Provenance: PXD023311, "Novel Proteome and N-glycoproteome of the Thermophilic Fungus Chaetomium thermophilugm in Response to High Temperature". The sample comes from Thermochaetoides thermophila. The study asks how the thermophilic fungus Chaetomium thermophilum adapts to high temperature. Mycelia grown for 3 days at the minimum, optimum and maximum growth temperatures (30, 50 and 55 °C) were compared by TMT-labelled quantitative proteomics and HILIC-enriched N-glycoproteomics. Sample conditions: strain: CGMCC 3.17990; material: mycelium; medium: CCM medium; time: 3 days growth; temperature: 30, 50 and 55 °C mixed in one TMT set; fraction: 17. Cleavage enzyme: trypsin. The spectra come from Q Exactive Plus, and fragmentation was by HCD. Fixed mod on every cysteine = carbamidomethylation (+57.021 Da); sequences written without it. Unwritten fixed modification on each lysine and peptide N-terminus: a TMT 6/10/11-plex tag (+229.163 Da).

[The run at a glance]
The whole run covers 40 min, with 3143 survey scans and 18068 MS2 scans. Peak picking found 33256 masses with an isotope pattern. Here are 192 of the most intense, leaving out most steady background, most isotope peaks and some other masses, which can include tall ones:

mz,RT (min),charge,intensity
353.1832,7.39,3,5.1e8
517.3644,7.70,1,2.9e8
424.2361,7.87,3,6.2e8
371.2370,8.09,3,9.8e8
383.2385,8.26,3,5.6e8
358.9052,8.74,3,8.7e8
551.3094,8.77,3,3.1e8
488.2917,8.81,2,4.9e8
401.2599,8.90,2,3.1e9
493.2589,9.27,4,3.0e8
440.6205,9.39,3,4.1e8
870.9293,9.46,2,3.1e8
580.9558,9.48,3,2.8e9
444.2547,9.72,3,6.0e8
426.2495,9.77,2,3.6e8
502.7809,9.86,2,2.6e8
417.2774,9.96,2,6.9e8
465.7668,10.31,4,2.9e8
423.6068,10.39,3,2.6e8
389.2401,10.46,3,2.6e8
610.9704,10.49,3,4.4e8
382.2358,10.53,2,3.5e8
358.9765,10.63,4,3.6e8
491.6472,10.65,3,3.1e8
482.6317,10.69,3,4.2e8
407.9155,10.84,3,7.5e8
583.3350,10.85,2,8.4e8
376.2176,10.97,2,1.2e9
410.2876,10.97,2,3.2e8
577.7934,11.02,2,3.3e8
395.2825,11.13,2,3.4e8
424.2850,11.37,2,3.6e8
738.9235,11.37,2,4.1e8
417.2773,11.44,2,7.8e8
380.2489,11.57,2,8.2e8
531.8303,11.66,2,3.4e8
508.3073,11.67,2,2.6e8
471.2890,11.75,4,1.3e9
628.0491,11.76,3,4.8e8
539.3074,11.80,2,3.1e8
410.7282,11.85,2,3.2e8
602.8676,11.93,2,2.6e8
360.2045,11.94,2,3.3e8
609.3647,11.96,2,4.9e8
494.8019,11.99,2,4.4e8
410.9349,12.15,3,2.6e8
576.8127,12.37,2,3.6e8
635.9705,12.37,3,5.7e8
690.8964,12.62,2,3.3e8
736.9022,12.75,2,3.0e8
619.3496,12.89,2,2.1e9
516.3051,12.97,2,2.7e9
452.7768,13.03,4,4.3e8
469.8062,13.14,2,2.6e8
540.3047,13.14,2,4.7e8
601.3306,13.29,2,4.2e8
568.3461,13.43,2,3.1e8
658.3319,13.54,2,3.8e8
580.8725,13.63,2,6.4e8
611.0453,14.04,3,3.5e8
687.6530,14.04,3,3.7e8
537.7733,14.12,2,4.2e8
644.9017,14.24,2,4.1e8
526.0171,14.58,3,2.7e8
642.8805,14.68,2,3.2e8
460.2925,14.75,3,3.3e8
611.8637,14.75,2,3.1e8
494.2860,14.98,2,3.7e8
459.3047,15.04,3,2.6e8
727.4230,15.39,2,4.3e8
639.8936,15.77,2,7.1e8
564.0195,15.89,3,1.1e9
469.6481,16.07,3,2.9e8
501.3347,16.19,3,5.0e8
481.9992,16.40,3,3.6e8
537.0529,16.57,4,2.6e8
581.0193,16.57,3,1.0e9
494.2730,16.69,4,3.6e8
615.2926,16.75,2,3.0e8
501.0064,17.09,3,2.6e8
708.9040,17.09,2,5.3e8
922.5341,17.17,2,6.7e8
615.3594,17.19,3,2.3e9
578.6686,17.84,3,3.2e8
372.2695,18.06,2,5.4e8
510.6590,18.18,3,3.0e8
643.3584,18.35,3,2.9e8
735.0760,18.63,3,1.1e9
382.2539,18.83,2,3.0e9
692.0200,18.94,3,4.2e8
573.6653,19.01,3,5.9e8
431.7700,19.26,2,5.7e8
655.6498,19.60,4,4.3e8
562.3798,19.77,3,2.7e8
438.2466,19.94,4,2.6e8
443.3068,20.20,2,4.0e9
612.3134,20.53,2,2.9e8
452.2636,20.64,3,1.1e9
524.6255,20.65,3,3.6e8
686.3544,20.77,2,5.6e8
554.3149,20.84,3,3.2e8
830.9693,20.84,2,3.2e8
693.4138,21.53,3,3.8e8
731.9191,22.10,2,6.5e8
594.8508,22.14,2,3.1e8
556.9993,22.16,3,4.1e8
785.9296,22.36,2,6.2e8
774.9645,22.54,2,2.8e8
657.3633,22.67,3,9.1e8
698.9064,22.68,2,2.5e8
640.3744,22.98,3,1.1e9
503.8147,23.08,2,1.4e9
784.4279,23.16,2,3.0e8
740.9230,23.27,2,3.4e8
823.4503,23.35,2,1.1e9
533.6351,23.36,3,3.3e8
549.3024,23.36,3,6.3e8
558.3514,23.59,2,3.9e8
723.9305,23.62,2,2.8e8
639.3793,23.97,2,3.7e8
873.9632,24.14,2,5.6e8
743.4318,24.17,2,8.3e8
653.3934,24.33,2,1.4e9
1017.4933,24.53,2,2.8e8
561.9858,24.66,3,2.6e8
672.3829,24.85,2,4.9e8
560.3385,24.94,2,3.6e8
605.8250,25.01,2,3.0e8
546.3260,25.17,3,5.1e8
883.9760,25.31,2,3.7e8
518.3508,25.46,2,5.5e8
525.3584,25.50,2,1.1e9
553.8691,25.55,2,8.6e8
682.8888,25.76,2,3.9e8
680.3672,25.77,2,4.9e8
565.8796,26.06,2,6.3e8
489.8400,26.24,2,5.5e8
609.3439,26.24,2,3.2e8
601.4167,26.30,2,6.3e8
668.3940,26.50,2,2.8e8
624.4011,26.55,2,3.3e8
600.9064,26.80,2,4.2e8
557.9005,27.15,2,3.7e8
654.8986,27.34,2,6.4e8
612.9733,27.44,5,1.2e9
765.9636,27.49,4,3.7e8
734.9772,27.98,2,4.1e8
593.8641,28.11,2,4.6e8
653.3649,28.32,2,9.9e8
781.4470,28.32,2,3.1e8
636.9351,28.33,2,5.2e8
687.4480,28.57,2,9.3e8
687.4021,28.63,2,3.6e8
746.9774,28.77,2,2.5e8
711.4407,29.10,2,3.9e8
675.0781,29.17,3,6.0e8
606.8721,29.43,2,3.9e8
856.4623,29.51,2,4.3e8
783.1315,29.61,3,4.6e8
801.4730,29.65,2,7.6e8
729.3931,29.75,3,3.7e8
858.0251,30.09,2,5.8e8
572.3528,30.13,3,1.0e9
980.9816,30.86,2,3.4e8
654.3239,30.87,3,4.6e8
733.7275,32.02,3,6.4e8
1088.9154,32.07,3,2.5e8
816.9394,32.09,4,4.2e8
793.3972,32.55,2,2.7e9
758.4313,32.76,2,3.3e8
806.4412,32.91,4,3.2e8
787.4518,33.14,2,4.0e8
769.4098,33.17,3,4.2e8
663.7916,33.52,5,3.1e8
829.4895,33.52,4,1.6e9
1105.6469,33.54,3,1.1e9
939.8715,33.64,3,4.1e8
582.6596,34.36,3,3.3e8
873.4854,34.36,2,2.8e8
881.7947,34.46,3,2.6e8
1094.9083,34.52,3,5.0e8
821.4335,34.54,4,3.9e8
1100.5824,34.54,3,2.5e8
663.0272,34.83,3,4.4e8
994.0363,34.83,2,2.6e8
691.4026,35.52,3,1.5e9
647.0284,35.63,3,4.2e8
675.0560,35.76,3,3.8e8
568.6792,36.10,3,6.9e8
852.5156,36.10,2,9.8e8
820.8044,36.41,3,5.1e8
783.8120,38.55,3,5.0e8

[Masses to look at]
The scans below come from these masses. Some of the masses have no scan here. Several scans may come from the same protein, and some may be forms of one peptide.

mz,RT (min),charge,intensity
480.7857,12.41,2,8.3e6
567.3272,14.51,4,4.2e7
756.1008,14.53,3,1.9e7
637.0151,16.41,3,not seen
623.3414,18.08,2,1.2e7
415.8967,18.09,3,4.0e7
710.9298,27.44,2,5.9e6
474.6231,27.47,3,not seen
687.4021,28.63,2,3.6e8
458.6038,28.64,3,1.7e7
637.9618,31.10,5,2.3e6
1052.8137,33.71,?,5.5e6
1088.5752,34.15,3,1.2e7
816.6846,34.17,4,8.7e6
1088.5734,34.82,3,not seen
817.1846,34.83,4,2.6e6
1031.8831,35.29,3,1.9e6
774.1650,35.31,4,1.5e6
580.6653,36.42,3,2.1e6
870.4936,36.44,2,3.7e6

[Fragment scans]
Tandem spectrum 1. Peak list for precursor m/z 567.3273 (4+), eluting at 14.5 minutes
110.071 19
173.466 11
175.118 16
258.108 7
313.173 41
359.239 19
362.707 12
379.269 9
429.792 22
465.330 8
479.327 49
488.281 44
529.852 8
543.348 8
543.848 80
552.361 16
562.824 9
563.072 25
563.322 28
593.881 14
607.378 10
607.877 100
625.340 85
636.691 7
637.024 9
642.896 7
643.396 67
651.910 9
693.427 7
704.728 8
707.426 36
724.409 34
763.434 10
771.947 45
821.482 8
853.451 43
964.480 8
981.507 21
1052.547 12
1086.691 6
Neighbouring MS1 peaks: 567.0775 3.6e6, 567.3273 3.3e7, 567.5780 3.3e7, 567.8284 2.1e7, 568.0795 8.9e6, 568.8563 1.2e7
Matched peaks: 175.12 y1 | 359.24 y3 | 488.28 y4 | 625.34 y5 | 313.17 y5++ | 724.41 y6 | 362.71 y6++ | 853.45 y7 | 981.51 y8 | 1052.55 y9 | 379.27 b3++ | 429.79 b4++ | 479.33 b5++ | 1086.69 b6 | 543.85 b6++ | 607.88 b7++ | 643.40 b8++ | 707.43 b9++ | 771.95 b10++ | 821.48 b11++ | 636.69 b13+++ | 964.48 y8-NH3 | 763.43 b10-NH3++ | 562.82 parent-H2O++++ | 563.07 parent-NH3++++ | 258.11 internal-EQ | 110.07 imm(H) | 563.32 parent-NH3++++ isotope | 637.02 b13+++ isotope
Top candidate: KVATVEQAQEVHEAIR (99%)

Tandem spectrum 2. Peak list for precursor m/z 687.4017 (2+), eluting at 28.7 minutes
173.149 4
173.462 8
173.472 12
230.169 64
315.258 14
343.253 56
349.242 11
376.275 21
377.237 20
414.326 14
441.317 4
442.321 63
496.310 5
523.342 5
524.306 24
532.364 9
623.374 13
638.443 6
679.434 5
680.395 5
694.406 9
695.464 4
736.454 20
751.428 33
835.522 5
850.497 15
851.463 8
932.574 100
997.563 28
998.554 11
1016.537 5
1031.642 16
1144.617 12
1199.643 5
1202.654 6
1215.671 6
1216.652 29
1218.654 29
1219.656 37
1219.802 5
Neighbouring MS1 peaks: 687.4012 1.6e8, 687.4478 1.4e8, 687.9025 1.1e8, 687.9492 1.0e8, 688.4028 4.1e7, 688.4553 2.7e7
Matched peaks: 376.28 y1 | 523.34 y2 | 694.41 y4 | 751.43 y5 | 850.50 y6 | 997.56 y7 | 377.24 b1 | 524.31 b2 | 623.37 b3 | 680.40 b4 | 851.46 b6 | 349.24 a1 | 496.31 a2 | 230.17 tag ion
Top candidate: FFVGGNFK (99%)
Probably co-isolated: LVPVGFGVK/2 at m/z 687.45, with 442.32 b2 | 532.36 y3 | 638.44 b4 | 679.43 y4 | 695.46 b5 | 736.45 y5 | 835.52 y6 | 932.57 y7 | 1031.64 y8

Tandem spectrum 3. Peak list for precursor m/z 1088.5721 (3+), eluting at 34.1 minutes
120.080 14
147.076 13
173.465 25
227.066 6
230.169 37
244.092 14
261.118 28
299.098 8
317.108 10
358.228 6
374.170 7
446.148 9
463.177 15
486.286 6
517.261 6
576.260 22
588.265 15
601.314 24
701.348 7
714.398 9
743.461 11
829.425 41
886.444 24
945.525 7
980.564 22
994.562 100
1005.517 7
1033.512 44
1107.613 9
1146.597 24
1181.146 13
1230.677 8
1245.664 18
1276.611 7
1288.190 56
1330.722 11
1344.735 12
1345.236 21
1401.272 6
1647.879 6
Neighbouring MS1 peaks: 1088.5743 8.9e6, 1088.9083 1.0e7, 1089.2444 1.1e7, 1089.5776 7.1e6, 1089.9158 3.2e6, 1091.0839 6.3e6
Matched peaks: 147.08 y1 | 261.12 y2 | 463.18 y4 | 576.26 y5 | 1276.61 y11 | 358.23 b1 | 486.29 b2 | 601.31 b3 | 714.40 b4 | 829.43 b5 | 886.44 b6 | 1033.51 b7 | 1146.60 b8 | 1245.66 b9 | 994.56 b15++ | 1107.61 b17++ | 1181.15 b18++ | 1230.68 b19++ | 1288.19 b20++ | 1344.74 b21++ | 1401.27 b22++ | 244.09 y2-NH3 | 446.15 y4-NH3 | 1005.52 a7 | 299.10 internal-N(deam)SN-H2O | 317.11 internal-N(deam)SN | 374.17 internal-PEF | 588.27 internal-PEFVD | 701.35 internal-PEFVDI | 120.08 imm(F) | 230.17 tag ion | 1345.24 b21++ isotope
Top candidate: QQDIDGFLVGGASLKPEFVDIIN(deam)SNQ (85%) or QQDIDGFLVGGASLKPEFVDIINSN(deam)Q (5%)
These differ only in where the modification sits.

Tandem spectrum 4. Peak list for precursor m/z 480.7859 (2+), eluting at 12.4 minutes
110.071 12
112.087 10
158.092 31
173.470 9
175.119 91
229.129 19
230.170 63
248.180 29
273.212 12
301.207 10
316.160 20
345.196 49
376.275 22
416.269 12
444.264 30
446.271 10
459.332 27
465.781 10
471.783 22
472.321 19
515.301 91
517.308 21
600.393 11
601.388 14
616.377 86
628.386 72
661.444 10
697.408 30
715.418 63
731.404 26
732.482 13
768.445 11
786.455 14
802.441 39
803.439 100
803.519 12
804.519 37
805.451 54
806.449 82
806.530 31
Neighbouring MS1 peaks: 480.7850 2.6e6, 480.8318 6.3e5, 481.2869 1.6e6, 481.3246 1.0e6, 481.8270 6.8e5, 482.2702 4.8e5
Matched peaks: 175.12 y1 | 446.27 y4 | 517.31 y5 | 616.38 y6 | 345.20 b1 | 444.26 b2 | 515.30 b3 | 628.39 b4 | 715.42 b5 | 786.46 b6 | 158.09 y1-NH3 | 229.13 y2-NH3 | 316.16 y3-NH3 | 697.41 b5-H2O | 768.45 b6-H2O | 416.27 a2 | 600.39 a4 | 471.78 parent-H2O++ | 112.09 imm(R-NH3) | 230.17 tag ion
Top candidate: DVALSAR (99%)

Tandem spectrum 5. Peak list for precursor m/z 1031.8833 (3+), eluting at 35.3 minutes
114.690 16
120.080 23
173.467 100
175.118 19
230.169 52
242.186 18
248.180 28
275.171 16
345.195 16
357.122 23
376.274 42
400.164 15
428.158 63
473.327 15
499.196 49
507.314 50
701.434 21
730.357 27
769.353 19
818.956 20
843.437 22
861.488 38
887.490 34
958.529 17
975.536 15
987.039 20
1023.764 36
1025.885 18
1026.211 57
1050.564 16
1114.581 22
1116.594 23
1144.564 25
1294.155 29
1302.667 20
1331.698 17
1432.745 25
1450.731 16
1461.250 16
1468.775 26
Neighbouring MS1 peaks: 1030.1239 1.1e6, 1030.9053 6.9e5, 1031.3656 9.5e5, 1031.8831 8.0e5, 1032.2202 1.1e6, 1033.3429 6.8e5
Matched peaks: 376.27 y1 | 507.31 y2 | 861.49 y10++ | 975.54 y12++ | 345.20 b1 | 730.36 b5 | 843.44 b6 | 1144.56 b9 | 1050.56 b15++ | 1114.58 b16++ | 1294.16 b19++ | 1025.89 parent-H2O+++ | 1026.21 parent-NH3+++ | 230.17 tag ion
Top candidate: DANAELTAELDELKQQMLDMK (90%)

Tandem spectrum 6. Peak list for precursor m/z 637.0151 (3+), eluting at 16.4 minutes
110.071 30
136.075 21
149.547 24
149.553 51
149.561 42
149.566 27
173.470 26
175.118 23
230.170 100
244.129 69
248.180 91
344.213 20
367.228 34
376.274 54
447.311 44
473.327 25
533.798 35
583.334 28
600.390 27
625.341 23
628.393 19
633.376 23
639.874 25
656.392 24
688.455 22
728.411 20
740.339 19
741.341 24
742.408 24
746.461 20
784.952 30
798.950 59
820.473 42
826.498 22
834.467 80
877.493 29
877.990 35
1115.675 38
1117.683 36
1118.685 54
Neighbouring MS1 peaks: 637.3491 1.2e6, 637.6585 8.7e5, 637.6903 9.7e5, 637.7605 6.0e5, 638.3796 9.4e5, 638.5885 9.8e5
Matched peaks: 175.12 y1 | 625.34 y5 | 600.39 b4 | 473.33 a3 | 110.07 imm(H) | 230.17 tag ion
Top candidate: VATVEQAQEVHEAIR (60%)

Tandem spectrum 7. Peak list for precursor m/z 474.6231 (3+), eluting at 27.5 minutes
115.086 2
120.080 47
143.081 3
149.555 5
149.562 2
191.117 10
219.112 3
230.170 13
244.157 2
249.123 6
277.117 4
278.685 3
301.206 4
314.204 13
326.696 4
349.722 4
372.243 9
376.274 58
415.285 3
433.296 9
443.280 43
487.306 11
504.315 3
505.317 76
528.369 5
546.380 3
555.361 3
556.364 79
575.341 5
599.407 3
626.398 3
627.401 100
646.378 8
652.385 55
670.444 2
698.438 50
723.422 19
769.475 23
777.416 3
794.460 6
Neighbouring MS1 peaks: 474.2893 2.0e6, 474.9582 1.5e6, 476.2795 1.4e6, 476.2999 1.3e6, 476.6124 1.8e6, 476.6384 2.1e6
Matched peaks: 376.27 y1 | 505.32 y2 | 652.39 y3 | 326.70 y3++ | 723.42 y4 | 794.46 y5 | 301.21 b1 | 372.24 b2 | 443.28 b3 | 556.36 b4 | 627.40 b5 | 698.44 b6 | 769.48 b7 | 487.31 y2-H2O | 244.16 y2-H2O++ | 415.29 a3 | 528.37 a4 | 599.41 a5 | 670.44 a6 | 115.09 internal-AA-CO | 143.08 internal-AA | 191.12 internal-AF-CO | 219.11 internal-AF | 249.12 internal-FE-CO | 277.12 internal-FE | 120.08 imm(F) | 230.17 tag ion
Top candidate: AAALAAAFEK selected as M+1 (99%)

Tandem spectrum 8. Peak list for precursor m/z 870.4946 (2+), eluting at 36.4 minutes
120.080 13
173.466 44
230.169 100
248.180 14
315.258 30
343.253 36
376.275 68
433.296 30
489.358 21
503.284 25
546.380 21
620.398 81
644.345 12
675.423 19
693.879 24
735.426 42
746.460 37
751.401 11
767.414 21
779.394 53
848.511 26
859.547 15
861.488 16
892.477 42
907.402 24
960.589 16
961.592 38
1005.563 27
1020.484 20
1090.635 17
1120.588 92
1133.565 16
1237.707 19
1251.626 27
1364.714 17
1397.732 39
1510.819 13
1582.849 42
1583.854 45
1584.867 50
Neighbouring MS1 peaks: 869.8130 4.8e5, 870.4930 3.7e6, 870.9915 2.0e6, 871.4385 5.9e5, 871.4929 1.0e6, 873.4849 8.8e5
Matched peaks: 376.28 y1 | 489.36 y2 | 620.40 y3 | 735.43 y4 | 848.51 y5 | 961.59 y6 | 1090.64 y7 | 1237.71 y8 | 1397.73 y9 | 343.25 b1 | 503.28 b2 | 779.39 b4 | 892.48 b5 | 1005.56 b6 | 1120.59 b7 | 1251.63 b8 | 1364.71 b9 | 315.26 a1 | 751.40 a4 | 861.49 parent-H2O++ | 120.08 imm(F) | 230.17 tag ion
Top candidate: ICFELLDMLK (99%)

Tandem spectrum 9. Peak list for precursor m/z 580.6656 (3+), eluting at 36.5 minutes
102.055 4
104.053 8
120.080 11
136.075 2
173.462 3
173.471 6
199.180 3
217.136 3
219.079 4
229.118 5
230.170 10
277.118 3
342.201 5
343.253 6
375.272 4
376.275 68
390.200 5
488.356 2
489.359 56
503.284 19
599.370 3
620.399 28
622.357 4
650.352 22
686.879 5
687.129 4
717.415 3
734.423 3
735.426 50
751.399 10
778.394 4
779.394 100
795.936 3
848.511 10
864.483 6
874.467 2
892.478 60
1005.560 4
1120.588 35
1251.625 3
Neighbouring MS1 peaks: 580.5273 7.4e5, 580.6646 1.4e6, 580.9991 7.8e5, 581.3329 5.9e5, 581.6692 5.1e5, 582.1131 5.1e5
Same neutral mass as scan 8, in a different charge state and at about the same time. Recurring here: scan 8's b6, b7, b8, y1, y2, y3, y4 and y5.
Matched peaks: 376.28 y1 | 489.36 y2 | 620.40 y3 | 735.43 y4 | 848.51 y5 | 343.25 b1 | 503.28 b2 | 650.35 b3 | 779.39 b4 | 892.48 b5 | 1005.56 b6 | 1120.59 b7 | 1251.63 b8 | 717.42 y4-H2O | 874.47 b5-H2O | 622.36 a3 | 751.40 a4 | 864.48 a5 | 229.12 internal-LD | 277.12 internal-FE | 342.20 internal-LLD | 390.20 internal-FEL | 102.06 imm(E) | 104.05 imm(M) | 120.08 imm(F) | 230.17 tag ion
Top candidate: ICFELLDMLK (99%)

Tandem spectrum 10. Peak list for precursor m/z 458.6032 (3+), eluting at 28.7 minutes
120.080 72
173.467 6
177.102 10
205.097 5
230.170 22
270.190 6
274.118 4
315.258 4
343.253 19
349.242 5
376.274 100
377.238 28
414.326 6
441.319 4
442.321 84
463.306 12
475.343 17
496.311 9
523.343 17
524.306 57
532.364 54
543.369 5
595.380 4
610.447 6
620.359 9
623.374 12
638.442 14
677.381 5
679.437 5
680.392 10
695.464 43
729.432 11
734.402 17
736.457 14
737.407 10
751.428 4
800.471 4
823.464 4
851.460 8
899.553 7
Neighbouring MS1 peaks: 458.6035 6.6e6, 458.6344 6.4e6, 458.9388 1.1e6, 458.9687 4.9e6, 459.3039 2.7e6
Same neutral mass as scan 2, at another charge and at about the same time. Shared peaks include scan 2's b1, b2, b3, b4, b6, y1, y2 and y5.
Matched peaks: 376.27 y1 | 523.34 y2 | 751.43 y5 | 377.24 b1 | 524.31 b2 | 623.37 b3 | 680.39 b4 | 851.46 b6 | 620.36 y3-NH3 | 677.38 y4-NH3 | 734.40 y5-NH3 | 349.24 a1 | 496.31 a2 | 595.38 a3 | 823.46 a6 | 120.08 imm(F) | 230.17 tag ion
Top candidate: FFVGGNFK (99%)
Probably co-isolated: LVPVGFGVK/3 at m/z 458.63, with 442.32 b2 | 475.34 y2 | 532.36 y3 | 638.44 b4 | 679.44 y4 | 695.46 b5 | 736.46 y5 | 899.55 b7

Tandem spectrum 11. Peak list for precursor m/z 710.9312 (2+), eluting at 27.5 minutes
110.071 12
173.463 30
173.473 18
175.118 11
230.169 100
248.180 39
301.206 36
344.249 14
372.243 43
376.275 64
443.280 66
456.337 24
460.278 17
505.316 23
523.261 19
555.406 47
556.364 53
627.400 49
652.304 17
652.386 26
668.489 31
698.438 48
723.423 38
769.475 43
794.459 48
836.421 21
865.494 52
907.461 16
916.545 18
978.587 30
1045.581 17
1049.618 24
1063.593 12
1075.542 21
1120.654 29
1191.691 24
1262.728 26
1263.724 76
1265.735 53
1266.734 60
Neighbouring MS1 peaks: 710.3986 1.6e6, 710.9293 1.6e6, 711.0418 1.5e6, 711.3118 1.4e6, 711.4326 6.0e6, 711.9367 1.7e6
Matched peaks: 376.28 y1 | 505.32 y2 | 652.39 y3 | 723.42 y4 | 794.46 y5 | 865.49 y6 | 978.59 y7 | 1049.62 y8 | 1120.65 y9 | 301.21 b1 | 372.24 b2 | 443.28 b3 | 556.36 b4 | 627.40 b5 | 698.44 b6 | 769.48 b7 | 916.55 b8 | 1045.58 b9 | 344.25 a2 | 230.17 tag ion
Top candidate: AAALAAAFEK (99%)

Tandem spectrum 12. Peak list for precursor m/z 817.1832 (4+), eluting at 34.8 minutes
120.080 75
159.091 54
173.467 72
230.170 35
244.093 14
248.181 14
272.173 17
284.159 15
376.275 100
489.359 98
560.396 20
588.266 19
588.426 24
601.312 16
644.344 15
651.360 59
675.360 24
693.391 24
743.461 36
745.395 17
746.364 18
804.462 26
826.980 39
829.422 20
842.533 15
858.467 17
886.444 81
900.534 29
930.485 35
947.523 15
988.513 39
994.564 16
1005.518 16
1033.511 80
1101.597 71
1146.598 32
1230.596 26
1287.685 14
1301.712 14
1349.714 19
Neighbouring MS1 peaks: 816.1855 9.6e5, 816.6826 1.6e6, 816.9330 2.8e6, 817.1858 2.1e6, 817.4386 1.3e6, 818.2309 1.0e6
Matched peaks: 601.31 b3 | 829.42 b5 | 886.44 b6 | 1033.51 b7 | 1146.60 b8 | 994.56 b15++ | 244.09 y2-NH3 | 1005.52 a7 | 588.27 internal-PEFVD | 120.08 imm(F) | 230.17 tag ion
Top candidate: QQDIDGFLVGGASLKPEFVDIIN(deam)SNQ selected as M+2 (45%) or QQDIDGFLVGGASLKPEFVDIINSN(deam)Q selected as M+2 (5%) or QQDIDGFLVGGASLKPEFVDIINSNQ(deam) selected as M+2 (5%)

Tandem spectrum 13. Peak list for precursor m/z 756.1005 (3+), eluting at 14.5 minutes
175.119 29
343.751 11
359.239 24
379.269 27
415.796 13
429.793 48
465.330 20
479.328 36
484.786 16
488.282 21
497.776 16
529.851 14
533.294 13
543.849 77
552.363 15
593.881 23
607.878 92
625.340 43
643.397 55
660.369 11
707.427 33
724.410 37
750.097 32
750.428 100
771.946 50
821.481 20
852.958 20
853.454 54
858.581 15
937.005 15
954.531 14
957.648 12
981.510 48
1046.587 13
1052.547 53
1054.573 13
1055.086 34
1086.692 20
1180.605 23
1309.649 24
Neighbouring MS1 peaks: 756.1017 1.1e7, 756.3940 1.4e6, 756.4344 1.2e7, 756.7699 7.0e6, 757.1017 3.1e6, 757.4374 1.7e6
The same neutral mass as scan 1, in a different charge state and at about the same time. Recurring here: scan 1's y1, y3, y4, y5, y6, y7, y8 and y9.
Matched peaks: 175.12 y1 | 359.24 y3 | 488.28 y4 | 625.34 y5 | 724.41 y6 | 853.45 y7 | 981.51 y8 | 1052.55 y9 | 1180.61 y10 | 1309.65 y11 | 343.75 b2++ | 379.27 b3++ | 858.58 b4 | 429.79 b4++ | 957.65 b5 | 479.33 b5++ | 1086.69 b6 | 543.85 b6++ | 607.88 b7++ | 643.40 b8++ | 707.43 b9++ | 771.95 b10++ | 821.48 b11++ | 954.53 b13++ | 1046.59 b15++ | 750.10 parent-H2O+++ | 750.43 parent-NH3+++
Top candidate: KVATVEQAQEVHEAIR (99%)

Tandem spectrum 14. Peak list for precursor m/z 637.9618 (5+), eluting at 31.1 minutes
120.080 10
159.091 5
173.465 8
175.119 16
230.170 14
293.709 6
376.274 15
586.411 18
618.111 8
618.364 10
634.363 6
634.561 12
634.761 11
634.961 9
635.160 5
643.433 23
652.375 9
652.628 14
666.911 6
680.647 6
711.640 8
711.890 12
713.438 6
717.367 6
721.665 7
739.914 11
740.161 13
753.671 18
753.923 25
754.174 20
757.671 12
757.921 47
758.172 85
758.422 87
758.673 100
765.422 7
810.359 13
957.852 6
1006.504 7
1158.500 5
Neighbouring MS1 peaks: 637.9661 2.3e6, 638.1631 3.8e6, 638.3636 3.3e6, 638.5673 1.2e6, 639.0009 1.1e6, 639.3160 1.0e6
Matched peaks: no assignments
Top candidate: unidentified

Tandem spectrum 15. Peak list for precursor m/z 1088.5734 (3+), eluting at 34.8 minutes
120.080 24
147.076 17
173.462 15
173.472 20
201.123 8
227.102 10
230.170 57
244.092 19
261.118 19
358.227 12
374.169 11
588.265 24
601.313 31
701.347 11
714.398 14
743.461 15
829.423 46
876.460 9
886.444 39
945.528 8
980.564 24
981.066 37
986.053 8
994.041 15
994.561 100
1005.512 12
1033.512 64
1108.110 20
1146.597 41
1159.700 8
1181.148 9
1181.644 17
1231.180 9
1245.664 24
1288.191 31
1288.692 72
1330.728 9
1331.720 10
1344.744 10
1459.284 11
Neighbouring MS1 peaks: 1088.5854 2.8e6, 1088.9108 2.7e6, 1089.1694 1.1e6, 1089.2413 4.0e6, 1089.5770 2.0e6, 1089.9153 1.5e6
The same precursor as scan 3. Recurring here: scan 3's b8, b9, b15++, b18++, b20++, b21++, y1 and y2.
Matched peaks: 147.08 y1 | 261.12 y2 | 358.23 b1 | 601.31 b3 | 714.40 b4 | 829.42 b5 | 886.44 b6 | 1033.51 b7 | 1146.60 b8 | 1245.66 b9 | 994.56 b15++ | 1181.15 b18++ | 1288.19 b20++ | 1344.74 b21++ | 244.09 y2-NH3 | 986.05 b15-NH3++ | 1005.51 a7 | 201.12 internal-SL | 227.10 internal-PE | 374.17 internal-PEF | 588.27 internal-PEFVD | 701.35 internal-PEFVDI | 120.08 imm(F) | 230.17 tag ion | 1181.64 b18++ isotope | 1288.69 b20++ isotope
Top candidate: QQDIDGFLVGGASLKPEFVDIIN(deam)SNQ (75%) or QQDIDGFLVGGASLKPEFVDIINSNQ selected as M+1 (5%)
Deamidation and a 13C precursor both add about 1 Da.

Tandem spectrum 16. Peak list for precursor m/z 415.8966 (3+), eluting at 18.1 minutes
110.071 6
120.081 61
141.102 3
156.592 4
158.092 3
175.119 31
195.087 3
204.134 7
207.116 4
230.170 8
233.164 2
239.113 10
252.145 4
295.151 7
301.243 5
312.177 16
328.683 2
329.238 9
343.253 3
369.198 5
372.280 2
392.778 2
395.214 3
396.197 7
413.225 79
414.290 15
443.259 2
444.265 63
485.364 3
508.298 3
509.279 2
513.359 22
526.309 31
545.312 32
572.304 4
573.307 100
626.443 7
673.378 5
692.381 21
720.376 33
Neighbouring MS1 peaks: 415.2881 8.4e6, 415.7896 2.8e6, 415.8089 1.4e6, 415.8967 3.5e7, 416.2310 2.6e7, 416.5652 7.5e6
Matched peaks: 175.12 y1 | 312.18 y2 | 156.59 y2++ | 413.23 y3 | 207.12 y3++ | 526.31 y4 | 673.38 y5 | 329.24 b1 | 444.27 b2 | 573.31 b3 | 720.38 b4 | 158.09 y1-NH3 | 295.15 y2-NH3 | 395.21 y3-H2O | 396.20 y3-NH3 | 508.30 y4-H2O | 509.28 y4-NH3 | 301.24 a1 | 545.31 a3 | 692.38 a4 | 239.11 internal-TH | 110.07 imm(H) | 120.08 imm(F) | 230.17 tag ion
Top candidate: VDEFITHR (99%)

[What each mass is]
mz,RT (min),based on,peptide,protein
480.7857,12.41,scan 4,DVALSAR,Enoyl CoA hydratase-like protein (G0SDQ2)
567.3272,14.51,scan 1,KVATVEQAQEVHEAIR,Triosephosphate isomerase (G0S613)
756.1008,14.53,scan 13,KVATVEQAQEVHEAIR,Triosephosphate isomerase (G0S613)
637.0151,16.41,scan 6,VATVEQAQEVHEAIR (uncertain),"Triosephosphate isomerase (G0S613), if the peptide is right"
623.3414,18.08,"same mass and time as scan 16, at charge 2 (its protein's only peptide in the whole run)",VDEFITHR,S-(hydroxymethyl)glutathione dehydrogenase (G0SDQ6) (rests on one peptide)
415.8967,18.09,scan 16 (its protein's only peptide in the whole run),VDEFITHR,S-(hydroxymethyl)glutathione dehydrogenase (G0SDQ6) (rests on one peptide)
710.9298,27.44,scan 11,AAALAAAFEK,Enoyl CoA hydratase-like protein (G0SDQ2)
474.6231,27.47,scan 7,AAALAAAFEK selected as M+1,Enoyl CoA hydratase-like protein (G0SDQ2)
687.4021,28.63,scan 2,FFVGGNFK,Triosephosphate isomerase (G0S613)
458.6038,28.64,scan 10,FFVGGNFK,Triosephosphate isomerase (G0S613)
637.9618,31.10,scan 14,no label,-
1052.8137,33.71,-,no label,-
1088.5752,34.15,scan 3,QQDIDGFLVGGASLKPEFVDIIN(deam)SNQ (site uncertain),Triosephosphate isomerase (G0S613)
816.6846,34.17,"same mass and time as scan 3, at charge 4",QQDIDGFLVGGASLKPEFVDIIN(deam)SNQ (site uncertain),Triosephosphate isomerase (G0S613)
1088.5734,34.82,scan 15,QQDIDGFLVGGASLKPEFVDIIN(deam)SNQ (uncertain),Triosephosphate isomerase (G0S613)
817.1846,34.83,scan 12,QQDIDGFLVGGASLKPEFVDIIN(deam)SNQ selected as M+2 (only a guess),"Triosephosphate isomerase (G0S613), if the peptide is right"
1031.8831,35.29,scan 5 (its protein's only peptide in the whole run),DANAELTAELDELKQQMLDMK,Kinesin-like protein (G0S663) (rests on one peptide)
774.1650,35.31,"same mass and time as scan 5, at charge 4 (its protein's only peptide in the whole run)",DANAELTAELDELKQQMLDMK,Kinesin-like protein (G0S663) (rests on one peptide)
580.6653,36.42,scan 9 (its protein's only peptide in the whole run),ICFELLDMLK,TOG domain-containing protein (G0RZM7) (rests on one peptide)
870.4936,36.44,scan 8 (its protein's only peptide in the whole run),ICFELLDMLK,TOG domain-containing protein (G0RZM7) (rests on one peptide)

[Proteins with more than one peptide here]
- Scans 1, 2, 3, 10, 13 and 15: 3 peptides of Triosephosphate isomerase (CTHT_0025650, G0S613, Chaetomium thermophilum). These scans cover residues 5-12, 176-191 and 225-250 of its 250 residues. Scans 6 and 12 may belong here too.
- Scans 4, 7 and 11: 2 peptides of Enoyl CoA hydratase-like protein (CTHT_0052590, G0SDQ2, Chaetomium thermophilum). These scans cover residues 185-191 and 212-221 of its 286 residues.